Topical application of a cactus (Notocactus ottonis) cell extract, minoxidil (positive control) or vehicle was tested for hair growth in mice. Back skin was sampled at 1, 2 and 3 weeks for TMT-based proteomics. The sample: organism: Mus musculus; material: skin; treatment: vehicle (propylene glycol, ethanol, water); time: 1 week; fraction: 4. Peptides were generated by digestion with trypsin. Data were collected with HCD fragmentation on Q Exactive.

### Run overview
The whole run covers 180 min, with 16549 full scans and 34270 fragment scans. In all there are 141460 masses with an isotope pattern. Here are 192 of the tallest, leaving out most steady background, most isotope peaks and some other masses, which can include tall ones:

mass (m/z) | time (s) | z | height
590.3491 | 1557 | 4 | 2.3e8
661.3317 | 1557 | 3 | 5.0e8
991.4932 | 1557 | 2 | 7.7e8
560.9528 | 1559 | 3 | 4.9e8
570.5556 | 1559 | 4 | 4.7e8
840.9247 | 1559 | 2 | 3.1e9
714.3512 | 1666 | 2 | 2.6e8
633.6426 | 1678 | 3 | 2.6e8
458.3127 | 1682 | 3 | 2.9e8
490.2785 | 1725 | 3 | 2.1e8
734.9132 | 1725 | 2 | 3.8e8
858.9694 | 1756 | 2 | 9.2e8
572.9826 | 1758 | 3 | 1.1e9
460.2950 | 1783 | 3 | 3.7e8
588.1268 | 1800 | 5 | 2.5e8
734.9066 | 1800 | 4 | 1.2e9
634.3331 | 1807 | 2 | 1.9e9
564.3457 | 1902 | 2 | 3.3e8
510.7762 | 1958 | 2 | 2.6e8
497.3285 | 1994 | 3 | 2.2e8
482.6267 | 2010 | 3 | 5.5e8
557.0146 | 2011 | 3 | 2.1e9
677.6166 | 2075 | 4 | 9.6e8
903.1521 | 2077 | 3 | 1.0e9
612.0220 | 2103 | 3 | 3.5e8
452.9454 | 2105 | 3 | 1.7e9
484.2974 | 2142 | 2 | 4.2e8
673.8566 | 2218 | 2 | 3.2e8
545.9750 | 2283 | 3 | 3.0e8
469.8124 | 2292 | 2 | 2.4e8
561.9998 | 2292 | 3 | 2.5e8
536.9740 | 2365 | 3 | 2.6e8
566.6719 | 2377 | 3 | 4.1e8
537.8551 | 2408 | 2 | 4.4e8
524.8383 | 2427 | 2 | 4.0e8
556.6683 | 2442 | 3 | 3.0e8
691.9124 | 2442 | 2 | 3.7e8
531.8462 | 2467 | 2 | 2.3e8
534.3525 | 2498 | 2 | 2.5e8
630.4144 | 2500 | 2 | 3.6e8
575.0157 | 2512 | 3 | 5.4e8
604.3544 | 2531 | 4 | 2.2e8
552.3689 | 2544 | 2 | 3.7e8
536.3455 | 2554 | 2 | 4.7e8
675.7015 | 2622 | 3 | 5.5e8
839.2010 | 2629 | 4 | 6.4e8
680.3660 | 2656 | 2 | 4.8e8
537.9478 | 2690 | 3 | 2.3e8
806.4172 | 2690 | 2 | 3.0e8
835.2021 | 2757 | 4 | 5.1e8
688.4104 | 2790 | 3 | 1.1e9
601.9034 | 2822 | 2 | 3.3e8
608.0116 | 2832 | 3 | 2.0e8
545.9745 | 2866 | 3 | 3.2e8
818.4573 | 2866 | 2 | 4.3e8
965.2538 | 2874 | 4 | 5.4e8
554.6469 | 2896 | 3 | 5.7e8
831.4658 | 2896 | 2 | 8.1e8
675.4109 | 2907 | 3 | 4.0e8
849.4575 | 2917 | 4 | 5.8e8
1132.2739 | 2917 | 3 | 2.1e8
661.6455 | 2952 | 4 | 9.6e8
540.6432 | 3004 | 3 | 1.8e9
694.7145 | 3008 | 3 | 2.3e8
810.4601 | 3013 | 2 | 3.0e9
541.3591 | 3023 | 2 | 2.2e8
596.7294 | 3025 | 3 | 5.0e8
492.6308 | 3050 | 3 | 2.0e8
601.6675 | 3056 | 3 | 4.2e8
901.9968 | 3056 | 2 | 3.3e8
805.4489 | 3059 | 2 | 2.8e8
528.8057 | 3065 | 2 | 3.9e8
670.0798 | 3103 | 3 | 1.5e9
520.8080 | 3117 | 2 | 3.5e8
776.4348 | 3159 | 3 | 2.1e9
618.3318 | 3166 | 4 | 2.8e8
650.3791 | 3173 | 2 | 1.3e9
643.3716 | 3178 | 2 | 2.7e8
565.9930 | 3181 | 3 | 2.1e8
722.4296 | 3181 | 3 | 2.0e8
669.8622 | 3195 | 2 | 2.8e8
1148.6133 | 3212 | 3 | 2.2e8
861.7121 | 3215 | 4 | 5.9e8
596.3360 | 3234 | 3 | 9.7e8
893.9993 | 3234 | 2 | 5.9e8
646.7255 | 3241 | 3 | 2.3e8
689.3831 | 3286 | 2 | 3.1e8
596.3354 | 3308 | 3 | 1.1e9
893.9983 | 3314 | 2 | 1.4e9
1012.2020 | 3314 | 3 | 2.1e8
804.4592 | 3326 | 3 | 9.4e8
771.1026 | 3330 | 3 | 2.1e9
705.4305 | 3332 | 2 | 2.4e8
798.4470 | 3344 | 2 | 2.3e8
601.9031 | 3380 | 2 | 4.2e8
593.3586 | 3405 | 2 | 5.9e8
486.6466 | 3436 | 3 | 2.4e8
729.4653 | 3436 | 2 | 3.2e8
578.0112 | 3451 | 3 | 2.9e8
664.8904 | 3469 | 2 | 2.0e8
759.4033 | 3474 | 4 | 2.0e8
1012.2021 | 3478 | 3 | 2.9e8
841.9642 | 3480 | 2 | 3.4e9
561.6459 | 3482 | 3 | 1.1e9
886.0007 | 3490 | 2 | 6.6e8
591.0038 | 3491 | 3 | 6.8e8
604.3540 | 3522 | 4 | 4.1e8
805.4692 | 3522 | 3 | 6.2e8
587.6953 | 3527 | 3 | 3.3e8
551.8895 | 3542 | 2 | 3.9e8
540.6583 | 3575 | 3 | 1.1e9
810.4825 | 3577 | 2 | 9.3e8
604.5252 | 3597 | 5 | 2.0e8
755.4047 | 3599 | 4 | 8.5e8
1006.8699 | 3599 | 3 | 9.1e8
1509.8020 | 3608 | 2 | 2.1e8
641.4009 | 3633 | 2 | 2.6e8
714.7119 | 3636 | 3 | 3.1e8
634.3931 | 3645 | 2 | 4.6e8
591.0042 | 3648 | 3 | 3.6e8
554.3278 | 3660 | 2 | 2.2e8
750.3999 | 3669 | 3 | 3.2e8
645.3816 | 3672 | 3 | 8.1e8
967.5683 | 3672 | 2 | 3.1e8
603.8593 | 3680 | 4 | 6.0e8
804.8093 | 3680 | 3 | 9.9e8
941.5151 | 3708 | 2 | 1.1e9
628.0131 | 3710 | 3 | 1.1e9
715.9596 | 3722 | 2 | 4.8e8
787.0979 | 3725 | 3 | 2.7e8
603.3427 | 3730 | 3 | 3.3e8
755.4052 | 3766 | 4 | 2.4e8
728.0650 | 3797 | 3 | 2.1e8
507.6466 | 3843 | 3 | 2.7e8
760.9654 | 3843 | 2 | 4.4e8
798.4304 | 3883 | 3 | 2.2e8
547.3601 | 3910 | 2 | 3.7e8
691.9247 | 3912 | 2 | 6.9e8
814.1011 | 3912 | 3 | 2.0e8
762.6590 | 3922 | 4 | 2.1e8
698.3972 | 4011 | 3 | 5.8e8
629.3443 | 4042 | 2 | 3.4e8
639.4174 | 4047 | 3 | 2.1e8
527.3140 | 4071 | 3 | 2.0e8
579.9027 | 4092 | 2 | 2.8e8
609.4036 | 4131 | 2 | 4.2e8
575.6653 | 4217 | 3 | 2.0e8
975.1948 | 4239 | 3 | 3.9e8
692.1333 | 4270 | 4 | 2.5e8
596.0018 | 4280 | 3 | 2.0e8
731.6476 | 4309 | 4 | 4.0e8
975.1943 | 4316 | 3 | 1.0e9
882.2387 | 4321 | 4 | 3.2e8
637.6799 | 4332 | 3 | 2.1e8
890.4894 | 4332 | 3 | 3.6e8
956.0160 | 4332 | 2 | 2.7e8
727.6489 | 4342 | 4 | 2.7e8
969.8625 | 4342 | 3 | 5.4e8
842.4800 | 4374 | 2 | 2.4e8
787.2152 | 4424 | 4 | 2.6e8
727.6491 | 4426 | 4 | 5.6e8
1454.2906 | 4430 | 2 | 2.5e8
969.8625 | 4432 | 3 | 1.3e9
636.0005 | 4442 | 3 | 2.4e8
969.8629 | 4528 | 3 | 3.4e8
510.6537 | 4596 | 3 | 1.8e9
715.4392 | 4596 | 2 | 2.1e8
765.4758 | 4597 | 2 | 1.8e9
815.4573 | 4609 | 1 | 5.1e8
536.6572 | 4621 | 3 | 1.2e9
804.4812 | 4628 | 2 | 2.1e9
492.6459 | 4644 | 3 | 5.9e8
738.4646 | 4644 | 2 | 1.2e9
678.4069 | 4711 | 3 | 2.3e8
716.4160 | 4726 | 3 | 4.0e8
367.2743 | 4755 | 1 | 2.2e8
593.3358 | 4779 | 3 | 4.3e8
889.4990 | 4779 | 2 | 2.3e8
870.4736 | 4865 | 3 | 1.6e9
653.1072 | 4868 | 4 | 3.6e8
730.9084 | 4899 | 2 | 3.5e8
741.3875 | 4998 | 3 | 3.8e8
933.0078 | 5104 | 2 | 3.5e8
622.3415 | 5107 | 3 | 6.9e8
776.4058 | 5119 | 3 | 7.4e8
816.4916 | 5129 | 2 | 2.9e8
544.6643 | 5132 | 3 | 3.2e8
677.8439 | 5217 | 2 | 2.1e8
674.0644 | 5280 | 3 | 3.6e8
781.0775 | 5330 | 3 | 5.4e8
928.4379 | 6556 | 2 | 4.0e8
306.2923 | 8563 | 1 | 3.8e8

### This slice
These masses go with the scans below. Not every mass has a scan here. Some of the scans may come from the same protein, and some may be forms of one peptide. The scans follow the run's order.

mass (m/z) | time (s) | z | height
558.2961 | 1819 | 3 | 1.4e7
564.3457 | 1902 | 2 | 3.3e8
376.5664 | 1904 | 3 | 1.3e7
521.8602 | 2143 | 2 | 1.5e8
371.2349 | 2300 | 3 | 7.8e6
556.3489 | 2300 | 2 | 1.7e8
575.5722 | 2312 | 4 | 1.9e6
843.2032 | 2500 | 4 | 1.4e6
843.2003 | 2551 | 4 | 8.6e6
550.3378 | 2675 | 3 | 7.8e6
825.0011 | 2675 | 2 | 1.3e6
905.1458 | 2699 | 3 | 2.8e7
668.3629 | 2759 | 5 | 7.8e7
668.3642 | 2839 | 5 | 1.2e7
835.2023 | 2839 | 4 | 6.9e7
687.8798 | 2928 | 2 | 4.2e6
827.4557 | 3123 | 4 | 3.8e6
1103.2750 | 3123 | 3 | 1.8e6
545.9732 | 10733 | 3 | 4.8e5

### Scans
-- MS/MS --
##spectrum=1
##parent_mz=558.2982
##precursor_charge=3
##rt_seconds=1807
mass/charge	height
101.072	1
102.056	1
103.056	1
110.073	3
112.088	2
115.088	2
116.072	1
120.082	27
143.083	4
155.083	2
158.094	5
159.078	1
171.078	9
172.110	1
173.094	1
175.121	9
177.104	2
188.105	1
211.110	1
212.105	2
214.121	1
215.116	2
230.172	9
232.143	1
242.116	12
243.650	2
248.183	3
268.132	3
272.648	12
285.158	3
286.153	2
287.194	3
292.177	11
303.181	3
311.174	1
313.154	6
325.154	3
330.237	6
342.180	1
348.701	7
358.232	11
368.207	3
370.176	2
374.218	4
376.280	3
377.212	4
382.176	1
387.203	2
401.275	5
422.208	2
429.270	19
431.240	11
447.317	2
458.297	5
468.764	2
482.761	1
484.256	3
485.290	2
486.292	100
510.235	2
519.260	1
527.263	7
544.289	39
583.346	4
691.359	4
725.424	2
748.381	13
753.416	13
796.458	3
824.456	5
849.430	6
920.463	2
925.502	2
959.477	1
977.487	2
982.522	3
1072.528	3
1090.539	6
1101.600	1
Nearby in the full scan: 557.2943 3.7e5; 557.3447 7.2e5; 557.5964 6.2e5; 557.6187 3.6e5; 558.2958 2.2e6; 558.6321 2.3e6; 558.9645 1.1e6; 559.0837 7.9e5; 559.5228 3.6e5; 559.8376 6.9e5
Fragment assignments: y1 at 175.121 | y2 at 232.143 | y3 at 303.181 | y4 at 374.218 | y5 at 431.240 | y6 at 544.289 | y6++ at 272.648 | y7 at 691.359 | y8 at 748.381 | y9 at 849.430 | y10 at 920.463 | y11 at 977.487 | y12 at 1090.539 | b1 at 287.194 | b2 at 358.232 | b3 at 429.270 | b4 at 486.292 | b5 at 583.346 | b7 at 753.416 | b8 at 824.456 | b9 at 925.502 | b10 at 982.522 | y1-NH3 at 158.094 | y2-NH3 at 215.116 | y3-NH3 at 286.153 | y6-NH3 at 527.263 | y11-H2O at 959.477 | y12-H2O at 1072.528 | a2 at 330.237 | a3 at 401.275 | a4 at 458.297 | a7 at 725.424 | a8 at 796.458 | internal-AA-CO at 115.088 | internal-AA at 143.083 | internal-GP at 155.083 | internal-TG at 159.078 | internal-P(+15.99)G at 171.078 | internal-AT at 173.094 | internal-PP(+15.99) at 211.110 | internal-P(+15.99)GA at 242.116 | internal-GPP(+15.99) at 268.132 | internal-P(+15.99)GAA at 313.154 | internal-GPP(+15.99)G at 325.154 | internal-P(+15.99)GAAG at 370.176 | R-NH3 immonium at 112.088 | F immonium at 120.082 | whole tag at 230.172
Proposed sequence: (+229.16)-GAAGPP(+15.99)GATGFP(+15.99)GAAGR
Assignment confidence: 90%
From: Collagen alpha-1(I) chain (Col1a1, P11087, Mus musculus)

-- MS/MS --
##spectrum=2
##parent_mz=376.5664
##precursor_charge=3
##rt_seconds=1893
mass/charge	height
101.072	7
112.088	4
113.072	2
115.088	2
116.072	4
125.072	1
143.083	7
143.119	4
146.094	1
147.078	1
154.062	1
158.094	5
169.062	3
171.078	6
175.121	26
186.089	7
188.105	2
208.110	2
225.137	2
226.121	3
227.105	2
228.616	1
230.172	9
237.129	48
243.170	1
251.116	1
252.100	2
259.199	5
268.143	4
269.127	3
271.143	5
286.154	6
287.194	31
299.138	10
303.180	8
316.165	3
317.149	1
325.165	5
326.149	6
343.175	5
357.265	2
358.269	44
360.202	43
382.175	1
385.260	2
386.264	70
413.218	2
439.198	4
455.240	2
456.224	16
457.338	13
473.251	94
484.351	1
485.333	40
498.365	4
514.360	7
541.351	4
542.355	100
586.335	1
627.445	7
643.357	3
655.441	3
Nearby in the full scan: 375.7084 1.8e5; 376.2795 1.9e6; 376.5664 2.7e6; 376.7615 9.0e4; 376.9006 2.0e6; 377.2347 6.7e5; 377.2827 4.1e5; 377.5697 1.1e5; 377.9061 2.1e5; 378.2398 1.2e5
Fragment assignments: y1 at 175.121 | y2 at 303.180 | y3 at 360.202 | y4 at 473.251 | y4++ at 237.129 | y5 at 586.335 | y6 at 643.357 | b1 at 287.194 | b2 at 386.264 | b3 at 485.333 | b4 at 542.355 | b5 at 655.441 | y1-NH3 at 158.094 | y2-NH3 at 286.154 | y3-NH3 at 343.175 | y4-H2O at 455.240 | y4-NH3 at 456.224 | y4-NH3++ at 228.616 | a1 at 259.199 | a2 at 358.269 | a3 at 457.338 | a4 at 514.360 | a5 at 627.445 | internal-P(+15.99)G-CO at 143.083 | internal-P(+15.99)G at 171.078 | internal-GQ at 186.089 | internal-P(+15.99)GQ at 299.138 | Q immonium at 101.072 | R-NH3 immonium at 112.088 | whole tag at 230.172
Proposed sequence: (+229.16)-GVVGLP(+15.99)GQR
Assignment confidence: 90%
From: Collagen alpha-1(I) chain (Col1a1, P11087, Mus musculus)

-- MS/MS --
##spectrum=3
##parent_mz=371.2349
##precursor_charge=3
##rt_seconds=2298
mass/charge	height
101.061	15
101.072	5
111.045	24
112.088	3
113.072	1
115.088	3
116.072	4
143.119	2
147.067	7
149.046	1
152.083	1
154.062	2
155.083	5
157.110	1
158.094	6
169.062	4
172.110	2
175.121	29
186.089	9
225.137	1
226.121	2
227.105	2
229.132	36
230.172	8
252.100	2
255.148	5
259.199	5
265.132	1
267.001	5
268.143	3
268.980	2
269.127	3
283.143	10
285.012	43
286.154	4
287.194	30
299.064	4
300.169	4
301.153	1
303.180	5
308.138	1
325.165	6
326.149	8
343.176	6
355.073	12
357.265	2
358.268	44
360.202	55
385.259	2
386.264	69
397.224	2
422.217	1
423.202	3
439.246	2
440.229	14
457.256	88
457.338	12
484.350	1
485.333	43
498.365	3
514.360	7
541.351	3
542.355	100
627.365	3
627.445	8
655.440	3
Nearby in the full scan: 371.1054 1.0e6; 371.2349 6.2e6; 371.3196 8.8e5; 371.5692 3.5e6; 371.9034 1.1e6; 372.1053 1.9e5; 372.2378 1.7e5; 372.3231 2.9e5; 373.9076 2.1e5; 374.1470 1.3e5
Compared with scan 2, this peptide measures about 15.99 Da lighter. The peaks in common include scan 2's b1, b2, b3, b4, b5, y1, y2 and y3. Moved by the same mass, divided by the ion's charge: that scan's y4 to 457.256, y4++ to 229.132, y6 to 627.365.
Fragment assignments: y1 at 175.121 | y2 at 303.180 | y3 at 360.202 | y4 at 457.256 | y4++ at 229.132 | y6 at 627.365 | b1 at 287.194 | b2 at 386.264 | b3 at 485.333 | b4 at 542.355 | b5 at 655.440 | y1-H2O at 157.110 | y1-NH3 at 158.094 | y2-NH3 at 286.154 | y3-NH3 at 343.176 | y4-H2O at 439.246 | y4-NH3 at 440.229 | a1 at 259.199 | a2 at 358.268 | a3 at 457.338 | a4 at 514.360 | a5 at 627.445 | internal-PG at 155.083 | internal-GQ at 186.089 | internal-PGQ at 283.143 | Q immonium at 101.072 | R-NH3 immonium at 112.088 | whole tag at 230.172
Proposed sequence: (+229.16)-GVVGLPGQR
Assignment confidence: 99%
From: Collagen alpha-1(I) chain (Col1a1, P11087, Mus musculus)

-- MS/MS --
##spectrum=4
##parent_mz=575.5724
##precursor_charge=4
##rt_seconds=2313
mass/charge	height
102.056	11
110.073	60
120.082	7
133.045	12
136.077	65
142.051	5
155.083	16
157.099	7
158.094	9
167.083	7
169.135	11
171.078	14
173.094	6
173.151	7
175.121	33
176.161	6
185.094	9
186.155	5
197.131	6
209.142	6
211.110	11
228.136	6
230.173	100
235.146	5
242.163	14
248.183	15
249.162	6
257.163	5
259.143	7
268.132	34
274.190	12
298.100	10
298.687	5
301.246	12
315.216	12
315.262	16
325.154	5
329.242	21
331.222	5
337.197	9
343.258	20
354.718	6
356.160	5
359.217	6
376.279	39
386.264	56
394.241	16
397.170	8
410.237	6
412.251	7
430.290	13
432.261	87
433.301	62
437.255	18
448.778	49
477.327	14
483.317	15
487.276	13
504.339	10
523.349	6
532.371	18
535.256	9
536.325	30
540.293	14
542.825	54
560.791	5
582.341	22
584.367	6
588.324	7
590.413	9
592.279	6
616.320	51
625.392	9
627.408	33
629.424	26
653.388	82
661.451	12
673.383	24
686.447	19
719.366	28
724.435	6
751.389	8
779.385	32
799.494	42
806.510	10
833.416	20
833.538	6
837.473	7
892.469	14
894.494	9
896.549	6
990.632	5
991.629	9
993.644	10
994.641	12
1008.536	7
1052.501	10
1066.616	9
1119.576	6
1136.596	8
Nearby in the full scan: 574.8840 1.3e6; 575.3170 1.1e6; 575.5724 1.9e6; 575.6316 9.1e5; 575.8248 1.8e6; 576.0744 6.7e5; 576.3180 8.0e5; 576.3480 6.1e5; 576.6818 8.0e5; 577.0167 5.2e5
Fragment assignments: y1 at 376.279 | y2 at 433.301 | y3 at 532.371 | y4 at 629.424 | y4++ at 315.216 | y5 at 686.447 | y6 at 799.494 | y7 at 896.549 | y7++ at 448.778 | y9 at 1066.616 | y10++ at 582.341 | b1 at 329.242 | b2 at 386.264 | b3 at 483.317 | b5 at 653.388 | b7 at 837.473 | b8 at 894.494 | b9 at 1008.536 | b11 at 1136.596 | b11-NH3 at 1119.576 | a1 at 301.246 | a5 at 625.392 | internal-GPP(+15.99) at 268.132 | internal-GPP(+15.99)G at 325.154 | internal-PSGN at 356.160 | internal-PP(+15.99)GPP(+15.99)G at 535.256 | whole tag at 230.173
Proposed sequence: (+229.16)-VGPP(+15.99)GPSGNAGPP(+15.99)GPP(+15.99)GPVGK(+229.16)
Assignment confidence: 75%
From: Collagen alpha-1(I) chain (Col1a1, P11087, Mus musculus), if the peptide is right

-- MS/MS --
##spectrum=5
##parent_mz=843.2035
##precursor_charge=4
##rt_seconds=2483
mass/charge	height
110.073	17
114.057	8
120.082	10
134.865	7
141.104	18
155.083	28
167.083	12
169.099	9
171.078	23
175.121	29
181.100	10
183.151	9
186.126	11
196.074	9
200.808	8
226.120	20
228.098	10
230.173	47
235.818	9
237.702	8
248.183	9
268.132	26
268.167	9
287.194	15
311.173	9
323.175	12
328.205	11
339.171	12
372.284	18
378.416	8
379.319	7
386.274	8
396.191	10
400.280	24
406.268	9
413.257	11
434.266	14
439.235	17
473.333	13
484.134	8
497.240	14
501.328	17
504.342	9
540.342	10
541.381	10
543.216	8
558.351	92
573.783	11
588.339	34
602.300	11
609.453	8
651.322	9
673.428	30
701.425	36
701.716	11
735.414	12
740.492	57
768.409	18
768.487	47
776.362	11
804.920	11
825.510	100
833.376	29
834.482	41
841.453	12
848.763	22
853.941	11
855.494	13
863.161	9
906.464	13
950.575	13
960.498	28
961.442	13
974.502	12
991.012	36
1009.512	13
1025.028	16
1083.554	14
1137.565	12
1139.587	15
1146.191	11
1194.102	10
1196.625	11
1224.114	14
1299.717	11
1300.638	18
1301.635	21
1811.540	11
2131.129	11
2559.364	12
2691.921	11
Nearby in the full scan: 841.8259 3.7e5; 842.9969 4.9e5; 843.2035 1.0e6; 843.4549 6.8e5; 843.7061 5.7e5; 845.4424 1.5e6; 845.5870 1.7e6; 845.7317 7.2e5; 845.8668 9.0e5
Fragment assignments: y1 at 175.121 | y8 at 768.409 | y11 at 1009.512 | y13 at 1137.565 | y23++ at 1139.587 | y27++ at 1301.635 | b1 at 287.194 | b2 at 400.280 | b3 at 501.328 | b4 at 558.351 | b6 at 768.487 | b7 at 825.510 | y19-H2O++ at 974.502 | b4-H2O at 540.342 | a2 at 372.284 | a3 at 473.333 | a6 at 740.492 | internal-AGP at 226.120 | internal-GPP(+15.99) at 268.132 | internal-GPI at 268.167 | internal-PSGP at 339.171 | internal-P(+15.99)GPTGA at 497.240 | whole tag at 230.173
Proposed sequence: (+229.16)-GLTGPIGPP(+15.99)GP(+15.99)AGAP(+15.99)GDK(+229.16)GEAGPSGPP(+15.99)GPTGAR
Assignment confidence: 20%
Alternative assignments: (+229.16)-GLTGPIGP(+15.99)P(+15.99)GPAGAP(+15.99)GDK(+229.16)GEAGPSGPP(+15.99)GPTGAR (10%)
The site of the modification is ambiguous.
From: Collagen alpha-1(I) chain (Col1a1, P11087, Mus musculus), if the peptide is right

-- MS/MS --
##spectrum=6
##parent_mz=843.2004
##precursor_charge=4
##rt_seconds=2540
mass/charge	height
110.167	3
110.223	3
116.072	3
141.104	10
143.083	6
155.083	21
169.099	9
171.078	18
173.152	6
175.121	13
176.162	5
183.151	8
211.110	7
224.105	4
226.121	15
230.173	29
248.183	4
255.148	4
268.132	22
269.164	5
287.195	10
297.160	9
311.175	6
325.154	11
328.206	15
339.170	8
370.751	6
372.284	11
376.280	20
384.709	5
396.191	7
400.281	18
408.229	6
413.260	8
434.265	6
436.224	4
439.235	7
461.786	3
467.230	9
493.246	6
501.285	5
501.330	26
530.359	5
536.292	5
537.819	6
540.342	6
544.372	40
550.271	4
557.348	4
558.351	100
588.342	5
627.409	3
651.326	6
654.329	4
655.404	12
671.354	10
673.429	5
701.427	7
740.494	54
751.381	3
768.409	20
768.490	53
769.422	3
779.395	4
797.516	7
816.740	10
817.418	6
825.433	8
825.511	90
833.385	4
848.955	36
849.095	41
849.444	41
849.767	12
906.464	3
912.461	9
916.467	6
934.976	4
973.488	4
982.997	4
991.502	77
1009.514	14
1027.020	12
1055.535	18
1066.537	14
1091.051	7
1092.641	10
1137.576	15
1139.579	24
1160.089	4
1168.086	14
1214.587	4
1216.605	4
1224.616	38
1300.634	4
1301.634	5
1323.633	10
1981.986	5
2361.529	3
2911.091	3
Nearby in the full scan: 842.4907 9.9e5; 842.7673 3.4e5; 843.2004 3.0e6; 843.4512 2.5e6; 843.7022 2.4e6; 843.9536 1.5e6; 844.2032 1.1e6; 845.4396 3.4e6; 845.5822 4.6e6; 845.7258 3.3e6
Fragment assignments: y1 at 175.121 | y5 at 501.285 | y7 at 671.354 | y8 at 768.409 | y8++ at 384.709 | y9 at 825.433 | y10 at 912.461 | y16++ at 848.955 | y17++ at 906.464 | y18++ at 934.976 | y19 at 1981.986 | y19++ at 991.502 | y20++ at 1027.020 | y21++ at 1055.535 | y22++ at 1091.051 | y23++ at 1139.579 | y24++ at 1168.086 | y25++ at 1224.616 | y25+++ at 816.740 | y26+++ at 849.095 | y27++ at 1301.634 | b1 at 287.195 | b2 at 400.281 | b3 at 501.330 | b4 at 558.351 | b5 at 655.404 | b6 at 768.490 | b7 at 825.511 | b10 at 1092.641 | y7-NH3 at 654.329 | y8-NH3 at 751.381 | y19-NH3++ at 982.997 | b4-H2O at 540.342 | a2 at 372.284 | a4 at 530.359 | a5 at 627.409 | a6 at 740.494 | a7 at 797.516 | internal-PA-CO at 141.104 | internal-P(+15.99)G-CO at 143.083 | internal-GP at 155.083 | internal-PA at 169.099 | internal-P(+15.99)G at 171.078 | internal-PP(+15.99) at 211.110 | internal-GPA at 226.121 | internal-GPP(+15.99) at 268.132 | internal-PAGA at 297.160 | internal-GPP(+15.99)G at 325.154 | internal-P(+15.99)GPA at 339.170 | internal-P(+15.99)GPAG at 396.191 | internal-PP(+15.99)GPA at 436.224 | internal-P(+15.99)GPAGA at 467.230 | internal-PP(+15.99)GPAG at 493.246 | whole tag at 230.173
Proposed sequence: (+229.16)-GLTGPIGPP(+15.99)GPAGAP(+15.99)GDK(+229.16)GEAGP(+15.99)SGPP(+15.99)GPTGAR
Assignment confidence: 70%
From: Collagen alpha-1(I) chain (Col1a1, P11087, Mus musculus), if the peptide is right

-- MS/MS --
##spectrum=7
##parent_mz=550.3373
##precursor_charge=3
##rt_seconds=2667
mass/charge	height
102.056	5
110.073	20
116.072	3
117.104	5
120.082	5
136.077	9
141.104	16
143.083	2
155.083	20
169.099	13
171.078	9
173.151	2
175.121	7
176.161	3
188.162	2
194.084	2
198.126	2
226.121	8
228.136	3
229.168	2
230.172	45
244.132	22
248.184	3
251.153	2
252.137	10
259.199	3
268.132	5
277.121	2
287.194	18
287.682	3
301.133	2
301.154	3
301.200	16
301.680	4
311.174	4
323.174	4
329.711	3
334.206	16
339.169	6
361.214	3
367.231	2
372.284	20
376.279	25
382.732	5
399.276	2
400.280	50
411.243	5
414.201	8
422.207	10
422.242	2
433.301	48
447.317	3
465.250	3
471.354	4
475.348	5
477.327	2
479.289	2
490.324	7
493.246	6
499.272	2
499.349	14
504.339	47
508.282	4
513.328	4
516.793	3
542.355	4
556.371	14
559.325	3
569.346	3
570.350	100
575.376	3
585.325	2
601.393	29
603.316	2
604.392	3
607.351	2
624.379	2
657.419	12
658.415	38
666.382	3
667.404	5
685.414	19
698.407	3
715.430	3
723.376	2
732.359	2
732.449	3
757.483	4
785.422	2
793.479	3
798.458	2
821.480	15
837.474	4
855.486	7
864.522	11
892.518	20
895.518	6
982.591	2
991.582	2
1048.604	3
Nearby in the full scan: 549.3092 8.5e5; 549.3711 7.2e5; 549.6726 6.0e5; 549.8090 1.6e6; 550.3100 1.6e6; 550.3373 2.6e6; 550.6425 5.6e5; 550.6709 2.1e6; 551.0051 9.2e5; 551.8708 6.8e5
Fragment assignments: y1 at 376.279 | y2 at 433.301 | y3 at 504.339 | y4 at 601.393 | y4++ at 301.200 | y5 at 658.415 | y5++ at 329.711 | y6 at 757.483 | y9 at 982.591 | b1 at 287.194 | b2 at 400.280 | b3 at 513.328 | b4 at 570.350 | b5 at 667.404 | b7 at 821.480 | b8 at 892.518 | b9 at 991.582 | b10 at 1048.604 | a1 at 259.199 | a2 at 372.284 | a4 at 542.355 | a7 at 793.479 | a8 at 864.522 | internal-PA-CO at 141.104 | internal-P(+15.99)G-CO at 143.083 | internal-GP at 155.083 | internal-PA at 169.099 | internal-P(+15.99)G at 171.078 | internal-PGA at 226.121 | internal-GAV at 228.136 | internal-GPP at 252.137 | internal-P(+15.99)GP at 268.132 | internal-PPGA at 323.174 | internal-P(+15.99)GPPG at 422.207 | internal-PPGAV at 422.242 | internal-P(+15.99)GPPGA at 493.246 | whole tag at 230.172
Proposed sequence: (+229.16)-GLP(+15.99)GPPGAVGPAGK(+229.16)
Assignment confidence: 90%
From: Collagen alpha-1(I) chain (Col1a1, P11087, Mus musculus)

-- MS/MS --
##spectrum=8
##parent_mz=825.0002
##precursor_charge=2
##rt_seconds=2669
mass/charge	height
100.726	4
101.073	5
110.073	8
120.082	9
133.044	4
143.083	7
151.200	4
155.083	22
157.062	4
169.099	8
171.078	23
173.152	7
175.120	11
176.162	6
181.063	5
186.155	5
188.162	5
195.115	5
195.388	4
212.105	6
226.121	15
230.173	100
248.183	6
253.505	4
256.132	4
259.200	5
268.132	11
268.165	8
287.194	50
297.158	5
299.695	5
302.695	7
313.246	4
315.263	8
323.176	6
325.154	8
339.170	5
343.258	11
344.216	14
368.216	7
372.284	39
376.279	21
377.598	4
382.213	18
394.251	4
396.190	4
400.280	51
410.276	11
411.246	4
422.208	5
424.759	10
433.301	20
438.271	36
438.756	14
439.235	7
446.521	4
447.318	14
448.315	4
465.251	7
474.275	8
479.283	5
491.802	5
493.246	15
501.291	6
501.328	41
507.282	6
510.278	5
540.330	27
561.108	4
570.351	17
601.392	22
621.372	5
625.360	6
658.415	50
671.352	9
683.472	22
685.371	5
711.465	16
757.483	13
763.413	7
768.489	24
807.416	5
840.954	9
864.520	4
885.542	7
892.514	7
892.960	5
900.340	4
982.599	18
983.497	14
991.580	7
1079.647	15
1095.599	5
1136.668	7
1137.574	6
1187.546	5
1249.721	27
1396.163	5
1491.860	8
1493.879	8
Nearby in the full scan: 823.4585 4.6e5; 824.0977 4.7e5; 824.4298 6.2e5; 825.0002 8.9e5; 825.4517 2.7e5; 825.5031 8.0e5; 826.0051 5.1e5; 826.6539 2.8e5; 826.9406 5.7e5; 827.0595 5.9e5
The same neutral mass as scan 7, at another charge and at about the same time. Shared peaks include scan 7's b8, b9, y1, y2, y4, y5, y6 and y9.
Fragment assignments: y1 at 376.279 | y2 at 433.301 | y4 at 601.392 | y5 at 658.415 | y6 at 757.483 | y8 at 885.542 | y9 at 982.599 | y9++ at 491.802 | y10 at 1079.647 | y10++ at 540.330 | y11 at 1136.668 | y12 at 1249.721 | y12++ at 625.360 | b1 at 287.194 | b2 at 400.280 | b4 at 570.351 | b8 at 892.514 | b9 at 991.580 | a1 at 259.200 | a2 at 372.284 | a8 at 864.520 | internal-PGA at 226.121 | internal-P(+15.99)GP at 268.132 | internal-PPGA at 323.176 | internal-PGAVG at 382.213 | internal-P(+15.99)GPPG at 422.208 | internal-P(+15.99)GPPGA at 493.246 | whole tag at 230.173
Proposed sequence: (+229.16)-GLP(+15.99)GPPGAVGPAGK(+229.16)
Assignment confidence: 90%
From: Collagen alpha-1(I) chain (Col1a1, P11087, Mus musculus)

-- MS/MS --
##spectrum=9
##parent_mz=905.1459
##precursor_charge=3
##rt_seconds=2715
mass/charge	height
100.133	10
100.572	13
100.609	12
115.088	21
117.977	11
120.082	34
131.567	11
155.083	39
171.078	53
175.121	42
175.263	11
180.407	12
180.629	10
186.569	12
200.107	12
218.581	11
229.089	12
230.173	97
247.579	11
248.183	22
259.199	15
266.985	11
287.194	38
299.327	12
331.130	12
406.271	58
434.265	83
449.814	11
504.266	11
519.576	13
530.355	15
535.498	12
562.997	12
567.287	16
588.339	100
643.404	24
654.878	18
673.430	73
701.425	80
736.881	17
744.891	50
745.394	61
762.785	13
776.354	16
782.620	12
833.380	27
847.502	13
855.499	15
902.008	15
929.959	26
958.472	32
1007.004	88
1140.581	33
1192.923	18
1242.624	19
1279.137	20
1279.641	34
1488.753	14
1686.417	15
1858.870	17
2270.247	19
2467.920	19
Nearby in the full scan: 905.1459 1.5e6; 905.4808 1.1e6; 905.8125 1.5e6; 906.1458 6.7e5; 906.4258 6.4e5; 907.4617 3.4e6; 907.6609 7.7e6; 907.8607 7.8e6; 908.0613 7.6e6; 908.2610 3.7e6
Fragment assignments: y1 at 175.121 | y8 at 776.354 | y9 at 833.380 | y13++ at 744.891 | y17++ at 929.959 | y18++ at 958.472 | y19++ at 1007.004 | y22++ at 1140.581 | b1 at 287.194 | b2 at 434.265 | b4 at 588.339 | b5 at 701.425 | b7 at 855.499 | a1 at 259.199 | a2 at 406.271 | a5 at 673.430 | internal-PG at 155.083 | internal-P(+15.99)G at 171.078 | F immonium at 120.082 | whole tag at 230.173 | y13++ isotope at 745.394
Proposed sequence: (+229.16)-GFPGLPGPSGEP(+15.99)GK(+229.16)QGPSGSSGER
Assignment confidence: 40%
From: Collagen alpha-1(I) chain (Col1a1, P11087, Mus musculus), if the peptide is right

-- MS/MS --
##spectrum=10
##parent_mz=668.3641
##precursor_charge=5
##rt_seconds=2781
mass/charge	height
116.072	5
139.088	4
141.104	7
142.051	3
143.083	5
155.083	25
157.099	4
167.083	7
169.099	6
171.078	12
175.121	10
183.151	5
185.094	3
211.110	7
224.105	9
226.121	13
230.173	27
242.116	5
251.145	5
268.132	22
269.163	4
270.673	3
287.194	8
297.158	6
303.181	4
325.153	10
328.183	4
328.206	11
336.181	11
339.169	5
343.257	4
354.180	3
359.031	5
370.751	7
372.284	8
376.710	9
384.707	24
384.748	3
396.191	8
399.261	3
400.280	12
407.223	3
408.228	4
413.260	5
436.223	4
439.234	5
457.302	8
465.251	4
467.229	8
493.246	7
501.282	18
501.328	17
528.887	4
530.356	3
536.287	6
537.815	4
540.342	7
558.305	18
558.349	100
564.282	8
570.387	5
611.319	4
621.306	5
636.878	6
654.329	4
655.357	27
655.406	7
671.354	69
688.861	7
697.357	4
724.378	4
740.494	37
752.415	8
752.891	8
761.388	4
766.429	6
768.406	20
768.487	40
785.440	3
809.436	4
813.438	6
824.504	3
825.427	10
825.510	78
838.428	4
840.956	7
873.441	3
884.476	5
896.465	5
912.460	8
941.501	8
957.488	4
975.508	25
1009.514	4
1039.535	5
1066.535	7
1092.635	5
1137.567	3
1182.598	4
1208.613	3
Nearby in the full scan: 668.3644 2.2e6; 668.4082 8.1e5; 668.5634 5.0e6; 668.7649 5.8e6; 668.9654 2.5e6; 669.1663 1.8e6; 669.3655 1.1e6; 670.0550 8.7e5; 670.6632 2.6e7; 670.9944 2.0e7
Fragment assignments: y1 at 175.121 | y3 at 303.181 | y5 at 501.282 | y5++ at 251.145 | y6 at 558.305 | y7 at 671.354 | y7++ at 336.181 | y8 at 768.406 | y8++ at 384.707 | y9 at 825.427 | y10 at 912.460 | y11 at 1009.514 | y12 at 1066.535 | y13 at 1137.567 | y16++ at 840.956 | y19++ at 975.508 | y21++ at 1039.535 | y25++ at 1208.613 | y26+++ at 838.428 | b1 at 287.194 | b2 at 400.280 | b3 at 501.328 | b4 at 558.349 | b5 at 655.406 | b6 at 768.487 | b7 at 825.510 | b10 at 1092.635 | y7-NH3 at 654.329 | b4-H2O at 540.342 | a2 at 372.284 | a4 at 530.356 | a6 at 740.494 | internal-PA-CO at 141.104 | internal-P(+15.99)G-CO at 143.083 | internal-GP at 155.083 | internal-PS-CO at 157.099 | internal-PS-H2O at 167.083 | internal-PA at 169.099 | internal-P(+15.99)G at 171.078 | internal-PS at 185.094 | internal-PP(+15.99) at 211.110 | internal-GPS-H2O at 224.105 | internal-GPA at 226.121 | internal-GPS at 242.116 | internal-GPP(+15.99) at 268.132 | internal-PAGA at 297.158 | internal-GPP(+15.99)G at 325.153 | internal-P(+15.99)GPA at 339.169 | internal-P(+15.99)GPAG at 396.191 | internal-PP(+15.99)GPA at 436.223 | internal-P(+15.99)GPAGA at 467.229 | internal-PP(+15.99)GPAG at 493.246 | internal-PGDK(+229.16)GE at 813.438 | whole tag at 230.173
Proposed sequence: (+229.16)-GLTGPIGPP(+15.99)GPAGAPGDK(+229.16)GEAGPSGPP(+15.99)GPTGAR
Assignment confidence: 70%
From: Collagen alpha-1(I) chain (Col1a1, P11087, Mus musculus), if the peptide is right

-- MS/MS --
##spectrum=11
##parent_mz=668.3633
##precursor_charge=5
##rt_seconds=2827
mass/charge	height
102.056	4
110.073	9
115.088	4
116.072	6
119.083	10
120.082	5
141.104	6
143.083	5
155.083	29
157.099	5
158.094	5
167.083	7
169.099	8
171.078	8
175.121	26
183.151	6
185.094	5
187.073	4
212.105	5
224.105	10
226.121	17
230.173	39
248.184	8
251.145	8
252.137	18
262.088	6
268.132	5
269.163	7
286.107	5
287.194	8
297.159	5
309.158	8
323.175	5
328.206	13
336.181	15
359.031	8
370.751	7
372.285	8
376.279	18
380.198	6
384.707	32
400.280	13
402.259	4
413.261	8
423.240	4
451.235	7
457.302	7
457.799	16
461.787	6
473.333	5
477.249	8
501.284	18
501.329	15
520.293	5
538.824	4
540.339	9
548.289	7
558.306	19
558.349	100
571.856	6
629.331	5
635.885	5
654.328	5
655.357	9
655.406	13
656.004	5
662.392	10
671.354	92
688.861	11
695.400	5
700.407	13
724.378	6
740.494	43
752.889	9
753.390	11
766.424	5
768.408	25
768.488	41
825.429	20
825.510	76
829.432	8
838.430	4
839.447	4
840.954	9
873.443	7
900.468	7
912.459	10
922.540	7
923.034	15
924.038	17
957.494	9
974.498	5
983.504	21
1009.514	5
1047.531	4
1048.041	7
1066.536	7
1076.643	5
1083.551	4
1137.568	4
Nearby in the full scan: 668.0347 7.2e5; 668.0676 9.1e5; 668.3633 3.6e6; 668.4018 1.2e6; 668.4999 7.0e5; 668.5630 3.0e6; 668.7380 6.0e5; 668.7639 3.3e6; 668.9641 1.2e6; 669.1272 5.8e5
Fragment assignments: y1 at 175.121 | y5 at 501.284 | y5++ at 251.145 | y6 at 558.306 | y7 at 671.354 | y7++ at 336.181 | y8 at 768.408 | y8++ at 384.707 | y9 at 825.429 | y10 at 912.459 | y11 at 1009.514 | y12 at 1066.536 | y13 at 1137.568 | y16++ at 840.954 | y19++ at 983.504 | y19+++ at 656.004 | y21++ at 1047.531 | y26+++ at 838.430 | b1 at 287.194 | b2 at 400.280 | b3 at 501.329 | b4 at 558.349 | b5 at 655.406 | b6 at 768.488 | b7 at 825.510 | b10 at 1076.643 | y1-NH3 at 158.094 | y7-NH3 at 654.328 | y19-H2O++ at 974.498 | b4-H2O at 540.339 | a2 at 372.285 | a3 at 473.333 | a6 at 740.494 | internal-PA-CO at 141.104 | internal-P(+15.99)G-CO at 143.083 | internal-GP at 155.083 | internal-AP(+15.99)-CO at 157.099 | internal-PA at 169.099 | internal-P(+15.99)G at 171.078 | internal-AP(+15.99) at 185.094 | internal-GE at 187.073 | internal-GPA at 226.121 | internal-GPP at 252.137 | internal-GPP(+15.99) at 268.132 | internal-P(+15.99)GD at 286.107 | internal-PAGA at 297.159 | internal-GPPG at 309.158 | internal-PGPA at 323.175 | internal-PGPAG at 380.198 | internal-PGPAGA at 451.235 | internal-PPGPAG at 477.249 | internal-P(+15.99)GDK(+229.16)GE at 829.432 | E immonium at 102.056 | whole tag at 230.173 | y21++ isotope at 1048.041
Proposed sequence: (+229.16)-GLTGPIGPPGPAGAP(+15.99)GDK(+229.16)GEAGPSGPP(+15.99)GPTGAR
Assignment confidence: 70%
From: Collagen alpha-1(I) chain (Col1a1, P11087, Mus musculus), if the peptide is right

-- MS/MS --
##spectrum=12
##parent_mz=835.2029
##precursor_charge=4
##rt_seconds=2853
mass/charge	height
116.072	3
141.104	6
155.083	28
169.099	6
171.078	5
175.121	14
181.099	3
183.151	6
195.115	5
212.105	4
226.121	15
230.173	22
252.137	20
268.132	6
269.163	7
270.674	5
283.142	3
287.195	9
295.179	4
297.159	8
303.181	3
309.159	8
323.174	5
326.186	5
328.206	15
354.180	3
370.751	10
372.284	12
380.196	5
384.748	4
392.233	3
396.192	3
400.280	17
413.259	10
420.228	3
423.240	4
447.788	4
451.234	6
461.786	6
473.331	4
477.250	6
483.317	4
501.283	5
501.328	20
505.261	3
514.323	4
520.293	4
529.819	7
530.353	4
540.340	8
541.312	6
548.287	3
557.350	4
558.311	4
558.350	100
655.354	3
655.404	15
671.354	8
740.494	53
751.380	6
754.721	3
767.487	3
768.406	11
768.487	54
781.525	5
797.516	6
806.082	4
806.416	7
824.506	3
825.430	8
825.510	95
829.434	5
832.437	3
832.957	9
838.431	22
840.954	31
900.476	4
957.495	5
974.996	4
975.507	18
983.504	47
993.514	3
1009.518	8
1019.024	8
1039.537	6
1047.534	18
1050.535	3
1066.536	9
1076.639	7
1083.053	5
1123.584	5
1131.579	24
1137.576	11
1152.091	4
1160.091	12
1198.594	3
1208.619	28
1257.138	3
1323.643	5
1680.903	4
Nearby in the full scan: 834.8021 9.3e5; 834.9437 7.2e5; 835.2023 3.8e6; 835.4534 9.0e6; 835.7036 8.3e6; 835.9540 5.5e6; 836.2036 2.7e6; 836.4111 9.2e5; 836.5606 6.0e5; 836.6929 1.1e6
Fragment assignments: y1 at 175.121 | y3 at 303.181 | y5 at 501.283 | y7 at 671.354 | y8 at 768.406 | y9 at 825.430 | y11 at 1009.518 | y11++ at 505.261 | y12 at 1066.536 | y13 at 1137.576 | y15 at 1323.643 | y16 at 1680.903 | y16++ at 840.954 | y19++ at 983.504 | y20++ at 1019.024 | y21++ at 1047.534 | y22++ at 1083.053 | y23++ at 1131.579 | y23+++ at 754.721 | y24++ at 1160.091 | y25++ at 1208.619 | y25+++ at 806.082 | y26++ at 1257.138 | y26+++ at 838.431 | b1 at 287.195 | b2 at 400.280 | b3 at 501.328 | b4 at 558.350 | b5 at 655.404 | b6 at 768.487 | b7 at 825.510 | b10 at 1076.639 | y8-NH3 at 751.380 | y16-NH3++ at 832.437 | y19-NH3++ at 974.996 | b3-H2O at 483.317 | b4-H2O at 540.340 | a2 at 372.284 | a3 at 473.331 | a4 at 530.353 | a6 at 740.494 | a7 at 797.516 | internal-PA-CO at 141.104 | internal-GP at 155.083 | internal-PA at 169.099 | internal-P(+15.99)G at 171.078 | internal-PP at 195.115 | internal-GPA at 226.121 | internal-GPP at 252.137 | internal-GPP(+15.99) at 268.132 | internal-GPAG at 283.142 | internal-PAGA at 297.159 | internal-GPPG at 309.159 | internal-PGPA at 323.174 | internal-PGPAG at 380.196 | internal-PPGPA at 420.228 | internal-PGPAGA at 451.234 | internal-PPGPAG at 477.250 | internal-P(+15.99)GDK(+229.16)GE at 829.434 | whole tag at 230.173 | y25+++ isotope at 806.416
Proposed sequence: (+229.16)-GLTGPIGPPGPAGAP(+15.99)GDK(+229.16)GEAGPSGPP(+15.99)GPTGAR
Assignment confidence: 70%
From: Collagen alpha-1(I) chain (Col1a1, P11087, Mus musculus), if the peptide is right

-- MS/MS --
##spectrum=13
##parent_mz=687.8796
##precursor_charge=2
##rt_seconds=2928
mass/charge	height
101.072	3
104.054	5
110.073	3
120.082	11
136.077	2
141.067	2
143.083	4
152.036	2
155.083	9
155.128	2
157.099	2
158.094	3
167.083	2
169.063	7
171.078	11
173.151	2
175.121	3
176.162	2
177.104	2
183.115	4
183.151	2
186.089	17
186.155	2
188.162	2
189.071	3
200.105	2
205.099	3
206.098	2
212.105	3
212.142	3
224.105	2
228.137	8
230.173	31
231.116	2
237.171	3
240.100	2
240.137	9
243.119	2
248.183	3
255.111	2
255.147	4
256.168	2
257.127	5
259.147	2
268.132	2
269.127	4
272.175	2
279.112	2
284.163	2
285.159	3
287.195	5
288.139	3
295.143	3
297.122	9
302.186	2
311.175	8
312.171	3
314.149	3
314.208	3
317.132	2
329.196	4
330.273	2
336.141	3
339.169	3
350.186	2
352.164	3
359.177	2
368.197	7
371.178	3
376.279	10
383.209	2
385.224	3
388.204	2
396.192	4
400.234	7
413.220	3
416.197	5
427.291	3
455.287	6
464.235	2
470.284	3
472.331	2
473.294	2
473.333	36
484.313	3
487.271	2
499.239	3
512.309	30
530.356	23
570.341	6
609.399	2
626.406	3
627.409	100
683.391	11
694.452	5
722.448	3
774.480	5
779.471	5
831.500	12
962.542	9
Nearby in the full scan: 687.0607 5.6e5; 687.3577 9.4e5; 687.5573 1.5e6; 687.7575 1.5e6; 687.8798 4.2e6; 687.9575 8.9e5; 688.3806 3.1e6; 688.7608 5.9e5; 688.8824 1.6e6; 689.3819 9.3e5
Fragment assignments: y1 at 376.279 | y2 at 473.333 | y3 at 530.356 | y4 at 627.409 | y5 at 774.480 | y6 at 831.500 | y7 at 962.542 | b2 at 186.089 | b3 at 257.127 | b4 at 314.149 | b5 at 413.220 | y4-H2O at 609.399 | b2-NH3 at 169.063 | b3-NH3 at 240.100 | b4-NH3 at 297.122 | b5-NH3 at 396.192 | a2 at 158.094 | a5 at 385.224 | internal-PG at 155.083 | internal-GV at 157.099 | internal-GF-CO at 177.104 | internal-MG at 189.071 | internal-QA at 200.105 | internal-GF at 205.099 | internal-AGV at 228.137 | internal-VM at 231.116 | internal-GVM at 288.139 | internal-MGF at 336.141 | internal-AGVM at 359.177 | Q immonium at 101.072 | M immonium at 104.054 | F immonium at 120.082 | whole tag at 230.173
Proposed sequence: GQAGVMGFPGPK(+229.16)
Assignment confidence: 99%
From: Collagen alpha-1(I) chain (Col1a1, P11087, Mus musculus)

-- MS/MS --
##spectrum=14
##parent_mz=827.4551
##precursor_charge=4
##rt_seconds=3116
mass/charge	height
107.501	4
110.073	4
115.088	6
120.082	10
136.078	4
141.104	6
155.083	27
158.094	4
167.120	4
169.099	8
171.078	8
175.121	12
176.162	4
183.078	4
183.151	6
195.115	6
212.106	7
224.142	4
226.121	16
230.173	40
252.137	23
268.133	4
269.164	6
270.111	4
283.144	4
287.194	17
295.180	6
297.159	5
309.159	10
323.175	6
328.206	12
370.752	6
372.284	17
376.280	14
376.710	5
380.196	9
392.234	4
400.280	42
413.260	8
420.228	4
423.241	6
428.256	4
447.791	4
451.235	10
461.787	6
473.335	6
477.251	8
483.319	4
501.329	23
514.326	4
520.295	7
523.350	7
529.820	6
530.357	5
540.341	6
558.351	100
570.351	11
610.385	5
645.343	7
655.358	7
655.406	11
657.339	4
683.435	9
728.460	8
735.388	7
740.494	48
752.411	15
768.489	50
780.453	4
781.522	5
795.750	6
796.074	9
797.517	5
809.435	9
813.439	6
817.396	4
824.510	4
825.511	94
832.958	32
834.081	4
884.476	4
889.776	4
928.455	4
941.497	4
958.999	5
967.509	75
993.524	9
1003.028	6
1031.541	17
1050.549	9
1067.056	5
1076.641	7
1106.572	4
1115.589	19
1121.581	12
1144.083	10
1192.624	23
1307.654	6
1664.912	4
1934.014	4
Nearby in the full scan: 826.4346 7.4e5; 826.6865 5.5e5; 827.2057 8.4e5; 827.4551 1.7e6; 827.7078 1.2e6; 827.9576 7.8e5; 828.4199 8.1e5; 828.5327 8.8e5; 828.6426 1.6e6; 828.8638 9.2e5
Fragment assignments: y1 at 175.121 | y7 at 655.358 | y8 at 752.411 | y8++ at 376.710 | y9 at 809.435 | y11 at 993.524 | y12 at 1050.549 | y13 at 1121.581 | y15 at 1307.654 | y16 at 1664.912 | y16++ at 832.958 | y19 at 1934.014 | y19++ at 967.509 | y19+++ at 645.343 | y20++ at 1003.028 | y21++ at 1031.541 | y22++ at 1067.056 | y23++ at 1115.589 | y25++ at 1192.624 | y28+++ at 884.476 | b1 at 287.194 | b2 at 400.280 | b3 at 501.329 | b4 at 558.351 | b5 at 655.406 | b6 at 768.489 | b7 at 825.511 | b10 at 1076.641 | y1-NH3 at 158.094 | y8-NH3 at 735.388 | y19-NH3++ at 958.999 | y23-H2O++ at 1106.572 | b3-H2O at 483.319 | b4-H2O at 540.341 | a2 at 372.284 | a3 at 473.335 | a4 at 530.357 | a6 at 740.494 | a7 at 797.517 | internal-PA-CO at 141.104 | internal-GP at 155.083 | internal-PP-CO at 167.120 | internal-PA at 169.099 | internal-PP at 195.115 | internal-GPA at 226.121 | internal-GPP at 252.137 | internal-PGD at 270.111 | internal-GPAG at 283.144 | internal-PAGA at 297.159 | internal-GPPG at 309.159 | internal-PGPA at 323.175 | internal-PGPAG at 380.196 | internal-PPGPA at 420.228 | internal-PGPAGA at 451.235 | internal-PPGPAG at 477.251 | internal-PGDK(+229.16)GE at 813.439 | whole tag at 230.173
Proposed sequence: (+229.16)-GLTGPIGPPGPAGAPGDK(+229.16)GEAGPSGPPGPTGAR picked at isotope +1
Assignment confidence: 99%
From: Collagen alpha-1(I) chain (Col1a1, P11087, Mus musculus)

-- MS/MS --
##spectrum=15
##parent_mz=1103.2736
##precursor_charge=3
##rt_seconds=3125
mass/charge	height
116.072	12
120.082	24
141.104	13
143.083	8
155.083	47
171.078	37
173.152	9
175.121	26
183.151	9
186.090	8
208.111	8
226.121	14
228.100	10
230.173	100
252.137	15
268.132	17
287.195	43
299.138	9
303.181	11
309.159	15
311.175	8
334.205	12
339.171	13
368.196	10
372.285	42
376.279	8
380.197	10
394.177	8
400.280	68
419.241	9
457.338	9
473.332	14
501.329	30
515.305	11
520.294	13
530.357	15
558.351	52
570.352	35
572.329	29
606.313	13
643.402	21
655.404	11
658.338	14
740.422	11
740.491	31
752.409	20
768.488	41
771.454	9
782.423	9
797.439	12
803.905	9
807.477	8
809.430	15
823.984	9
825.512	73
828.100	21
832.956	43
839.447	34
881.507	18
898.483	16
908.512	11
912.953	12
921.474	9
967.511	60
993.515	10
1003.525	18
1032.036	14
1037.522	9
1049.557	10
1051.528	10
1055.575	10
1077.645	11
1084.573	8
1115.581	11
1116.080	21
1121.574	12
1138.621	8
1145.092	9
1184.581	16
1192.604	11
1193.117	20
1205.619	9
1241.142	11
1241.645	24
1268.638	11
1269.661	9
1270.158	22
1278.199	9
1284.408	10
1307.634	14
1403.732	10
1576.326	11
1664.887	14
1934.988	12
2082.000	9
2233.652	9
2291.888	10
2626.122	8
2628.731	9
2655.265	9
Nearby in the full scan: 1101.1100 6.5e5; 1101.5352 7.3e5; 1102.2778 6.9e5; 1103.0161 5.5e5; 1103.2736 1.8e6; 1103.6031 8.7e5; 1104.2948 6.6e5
Fragment assignments: y1 at 175.121 | y3 at 303.181 | y8 at 752.409 | y9 at 809.430 | y11 at 993.515 | y13 at 1121.574 | y15 at 1307.634 | y16 at 1664.887 | y16++ at 832.956 | y19++ at 967.511 | y23++ at 1115.581 | y25++ at 1192.604 | y26++ at 1241.142 | y27++ at 1269.661 | b1 at 287.195 | b2 at 400.280 | b3 at 501.329 | b4 at 558.351 | b5 at 655.404 | b6 at 768.488 | b7 at 825.512 | y8-NH3++ at 368.196 | a2 at 372.285 | a3 at 473.332 | a4 at 530.357 | a6 at 740.491 | internal-GPA at 226.121 | internal-GPP at 252.137 | internal-GPSG at 299.138 | internal-GPPG at 309.159 | internal-PSGP at 339.171 | internal-PGPAG at 380.197 | whole tag at 230.173 | y23++ isotope at 1116.080 | y26++ isotope at 1241.645 | y27++ isotope at 1270.158
Proposed sequence: (+229.16)-GLTGPIGPPGPAGAPGDK(+229.16)GEAGPSGPPGPTGAR picked at isotope +2
Assignment confidence: 99%
From: Collagen alpha-1(I) chain (Col1a1, P11087, Mus musculus)

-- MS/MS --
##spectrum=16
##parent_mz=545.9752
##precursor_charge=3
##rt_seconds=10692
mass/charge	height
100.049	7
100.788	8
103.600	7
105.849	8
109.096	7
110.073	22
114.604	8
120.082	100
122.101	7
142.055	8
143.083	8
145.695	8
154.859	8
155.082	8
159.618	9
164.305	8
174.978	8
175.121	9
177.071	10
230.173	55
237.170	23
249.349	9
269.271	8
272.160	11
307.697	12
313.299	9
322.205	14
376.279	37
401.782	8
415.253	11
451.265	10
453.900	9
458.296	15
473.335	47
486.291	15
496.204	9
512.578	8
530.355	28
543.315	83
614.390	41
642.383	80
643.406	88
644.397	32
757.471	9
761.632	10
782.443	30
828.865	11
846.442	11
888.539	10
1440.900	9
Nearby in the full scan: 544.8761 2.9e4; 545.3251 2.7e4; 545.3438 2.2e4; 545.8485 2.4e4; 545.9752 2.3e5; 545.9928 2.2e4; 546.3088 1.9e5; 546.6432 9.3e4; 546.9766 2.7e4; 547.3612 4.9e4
Against scan 13, this peptide measures about 261.16 Da heavier. Shared peaks include scan 13's y1, y2 and y3.
Fragment assignments: y1 at 376.279 | y2 at 473.335 | y2++ at 237.170 | y3 at 530.355 | y4 at 643.406 | y4++ at 322.205 | b2 at 415.253 | b3 at 486.291 | b4 at 543.315 | b5 at 642.383 | b7 at 846.442 | b7-CH4SO at 782.443 | a3 at 458.296 | a5 at 614.390 | internal-GP at 155.082 | F immonium at 120.082 | whole tag at 230.173
Proposed sequence: (+229.16)-GQAGVM(+15.99)GFP(+15.99)GPK(+229.16)
Assignment confidence: 90%
From: Collagen alpha-1(I) chain (Col1a1, P11087, Mus musculus)

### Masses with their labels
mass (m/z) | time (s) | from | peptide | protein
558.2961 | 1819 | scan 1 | (+229.16)-GAAGPP(+15.99)GATGFP(+15.99)GAAGR | Col1a1
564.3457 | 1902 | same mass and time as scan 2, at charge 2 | (+229.16)-GVVGLP(+15.99)GQR | Col1a1
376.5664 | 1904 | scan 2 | (+229.16)-GVVGLP(+15.99)GQR | Col1a1
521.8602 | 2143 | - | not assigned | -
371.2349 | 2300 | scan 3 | (+229.16)-GVVGLPGQR | Col1a1
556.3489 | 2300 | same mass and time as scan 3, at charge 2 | (+229.16)-GVVGLPGQR | Col1a1
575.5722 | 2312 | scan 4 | (+229.16)-VGPP(+15.99)GPSGNAGPP(+15.99)GPP(+15.99)GPVGK(+229.16) (uncertain) | Col1a1, if the peptide is right
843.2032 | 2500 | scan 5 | (+229.16)-GLTGPIGPP(+15.99)GP(+15.99)AGAP(+15.99)GDK(+229.16)GEAGPSGPP(+15.99)GPTGAR (only a guess) | Col1a1, if the peptide is right
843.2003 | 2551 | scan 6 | (+229.16)-GLTGPIGPP(+15.99)GPAGAP(+15.99)GDK(+229.16)GEAGP(+15.99)SGPP(+15.99)GPTGAR (uncertain) | Col1a1, if the peptide is right
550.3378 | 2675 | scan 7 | (+229.16)-GLP(+15.99)GPPGAVGPAGK(+229.16) | Col1a1
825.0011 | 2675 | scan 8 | (+229.16)-GLP(+15.99)GPPGAVGPAGK(+229.16) | Col1a1
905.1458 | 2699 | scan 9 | (+229.16)-GFPGLPGPSGEP(+15.99)GK(+229.16)QGPSGSSGER (only a guess) | Col1a1, if the peptide is right
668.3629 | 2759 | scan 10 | (+229.16)-GLTGPIGPP(+15.99)GPAGAPGDK(+229.16)GEAGPSGPP(+15.99)GPTGAR (uncertain) | Col1a1, if the peptide is right
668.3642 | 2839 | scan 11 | (+229.16)-GLTGPIGPPGPAGAP(+15.99)GDK(+229.16)GEAGPSGPP(+15.99)GPTGAR (uncertain) | Col1a1, if the peptide is right
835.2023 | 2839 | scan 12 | (+229.16)-GLTGPIGPPGPAGAP(+15.99)GDK(+229.16)GEAGPSGPP(+15.99)GPTGAR (uncertain) | Col1a1, if the peptide is right
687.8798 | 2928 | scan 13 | GQAGVMGFPGPK(+229.16) | Col1a1
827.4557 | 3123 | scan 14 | (+229.16)-GLTGPIGPPGPAGAPGDK(+229.16)GEAGPSGPPGPTGAR picked at isotope +1 | Col1a1
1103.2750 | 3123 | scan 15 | (+229.16)-GLTGPIGPPGPAGAPGDK(+229.16)GEAGPSGPPGPTGAR picked at isotope +2 | Col1a1
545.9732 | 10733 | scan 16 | (+229.16)-GQAGVM(+15.99)GFP(+15.99)GPK(+229.16) | Col1a1

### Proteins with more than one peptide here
- Scans 1, 2, 3, 7, 8, 13, 14, 15 and 16: 5 peptides of Collagen alpha-1(I) chain (Col1a1, P11087, Mus musculus). These scans cover residues 564-575, 588-601, 753-785, 855-871 and 948-956 of its 1453 residues. Scans 4, 5, 6, 9, 10, 11 and 12 may belong here too.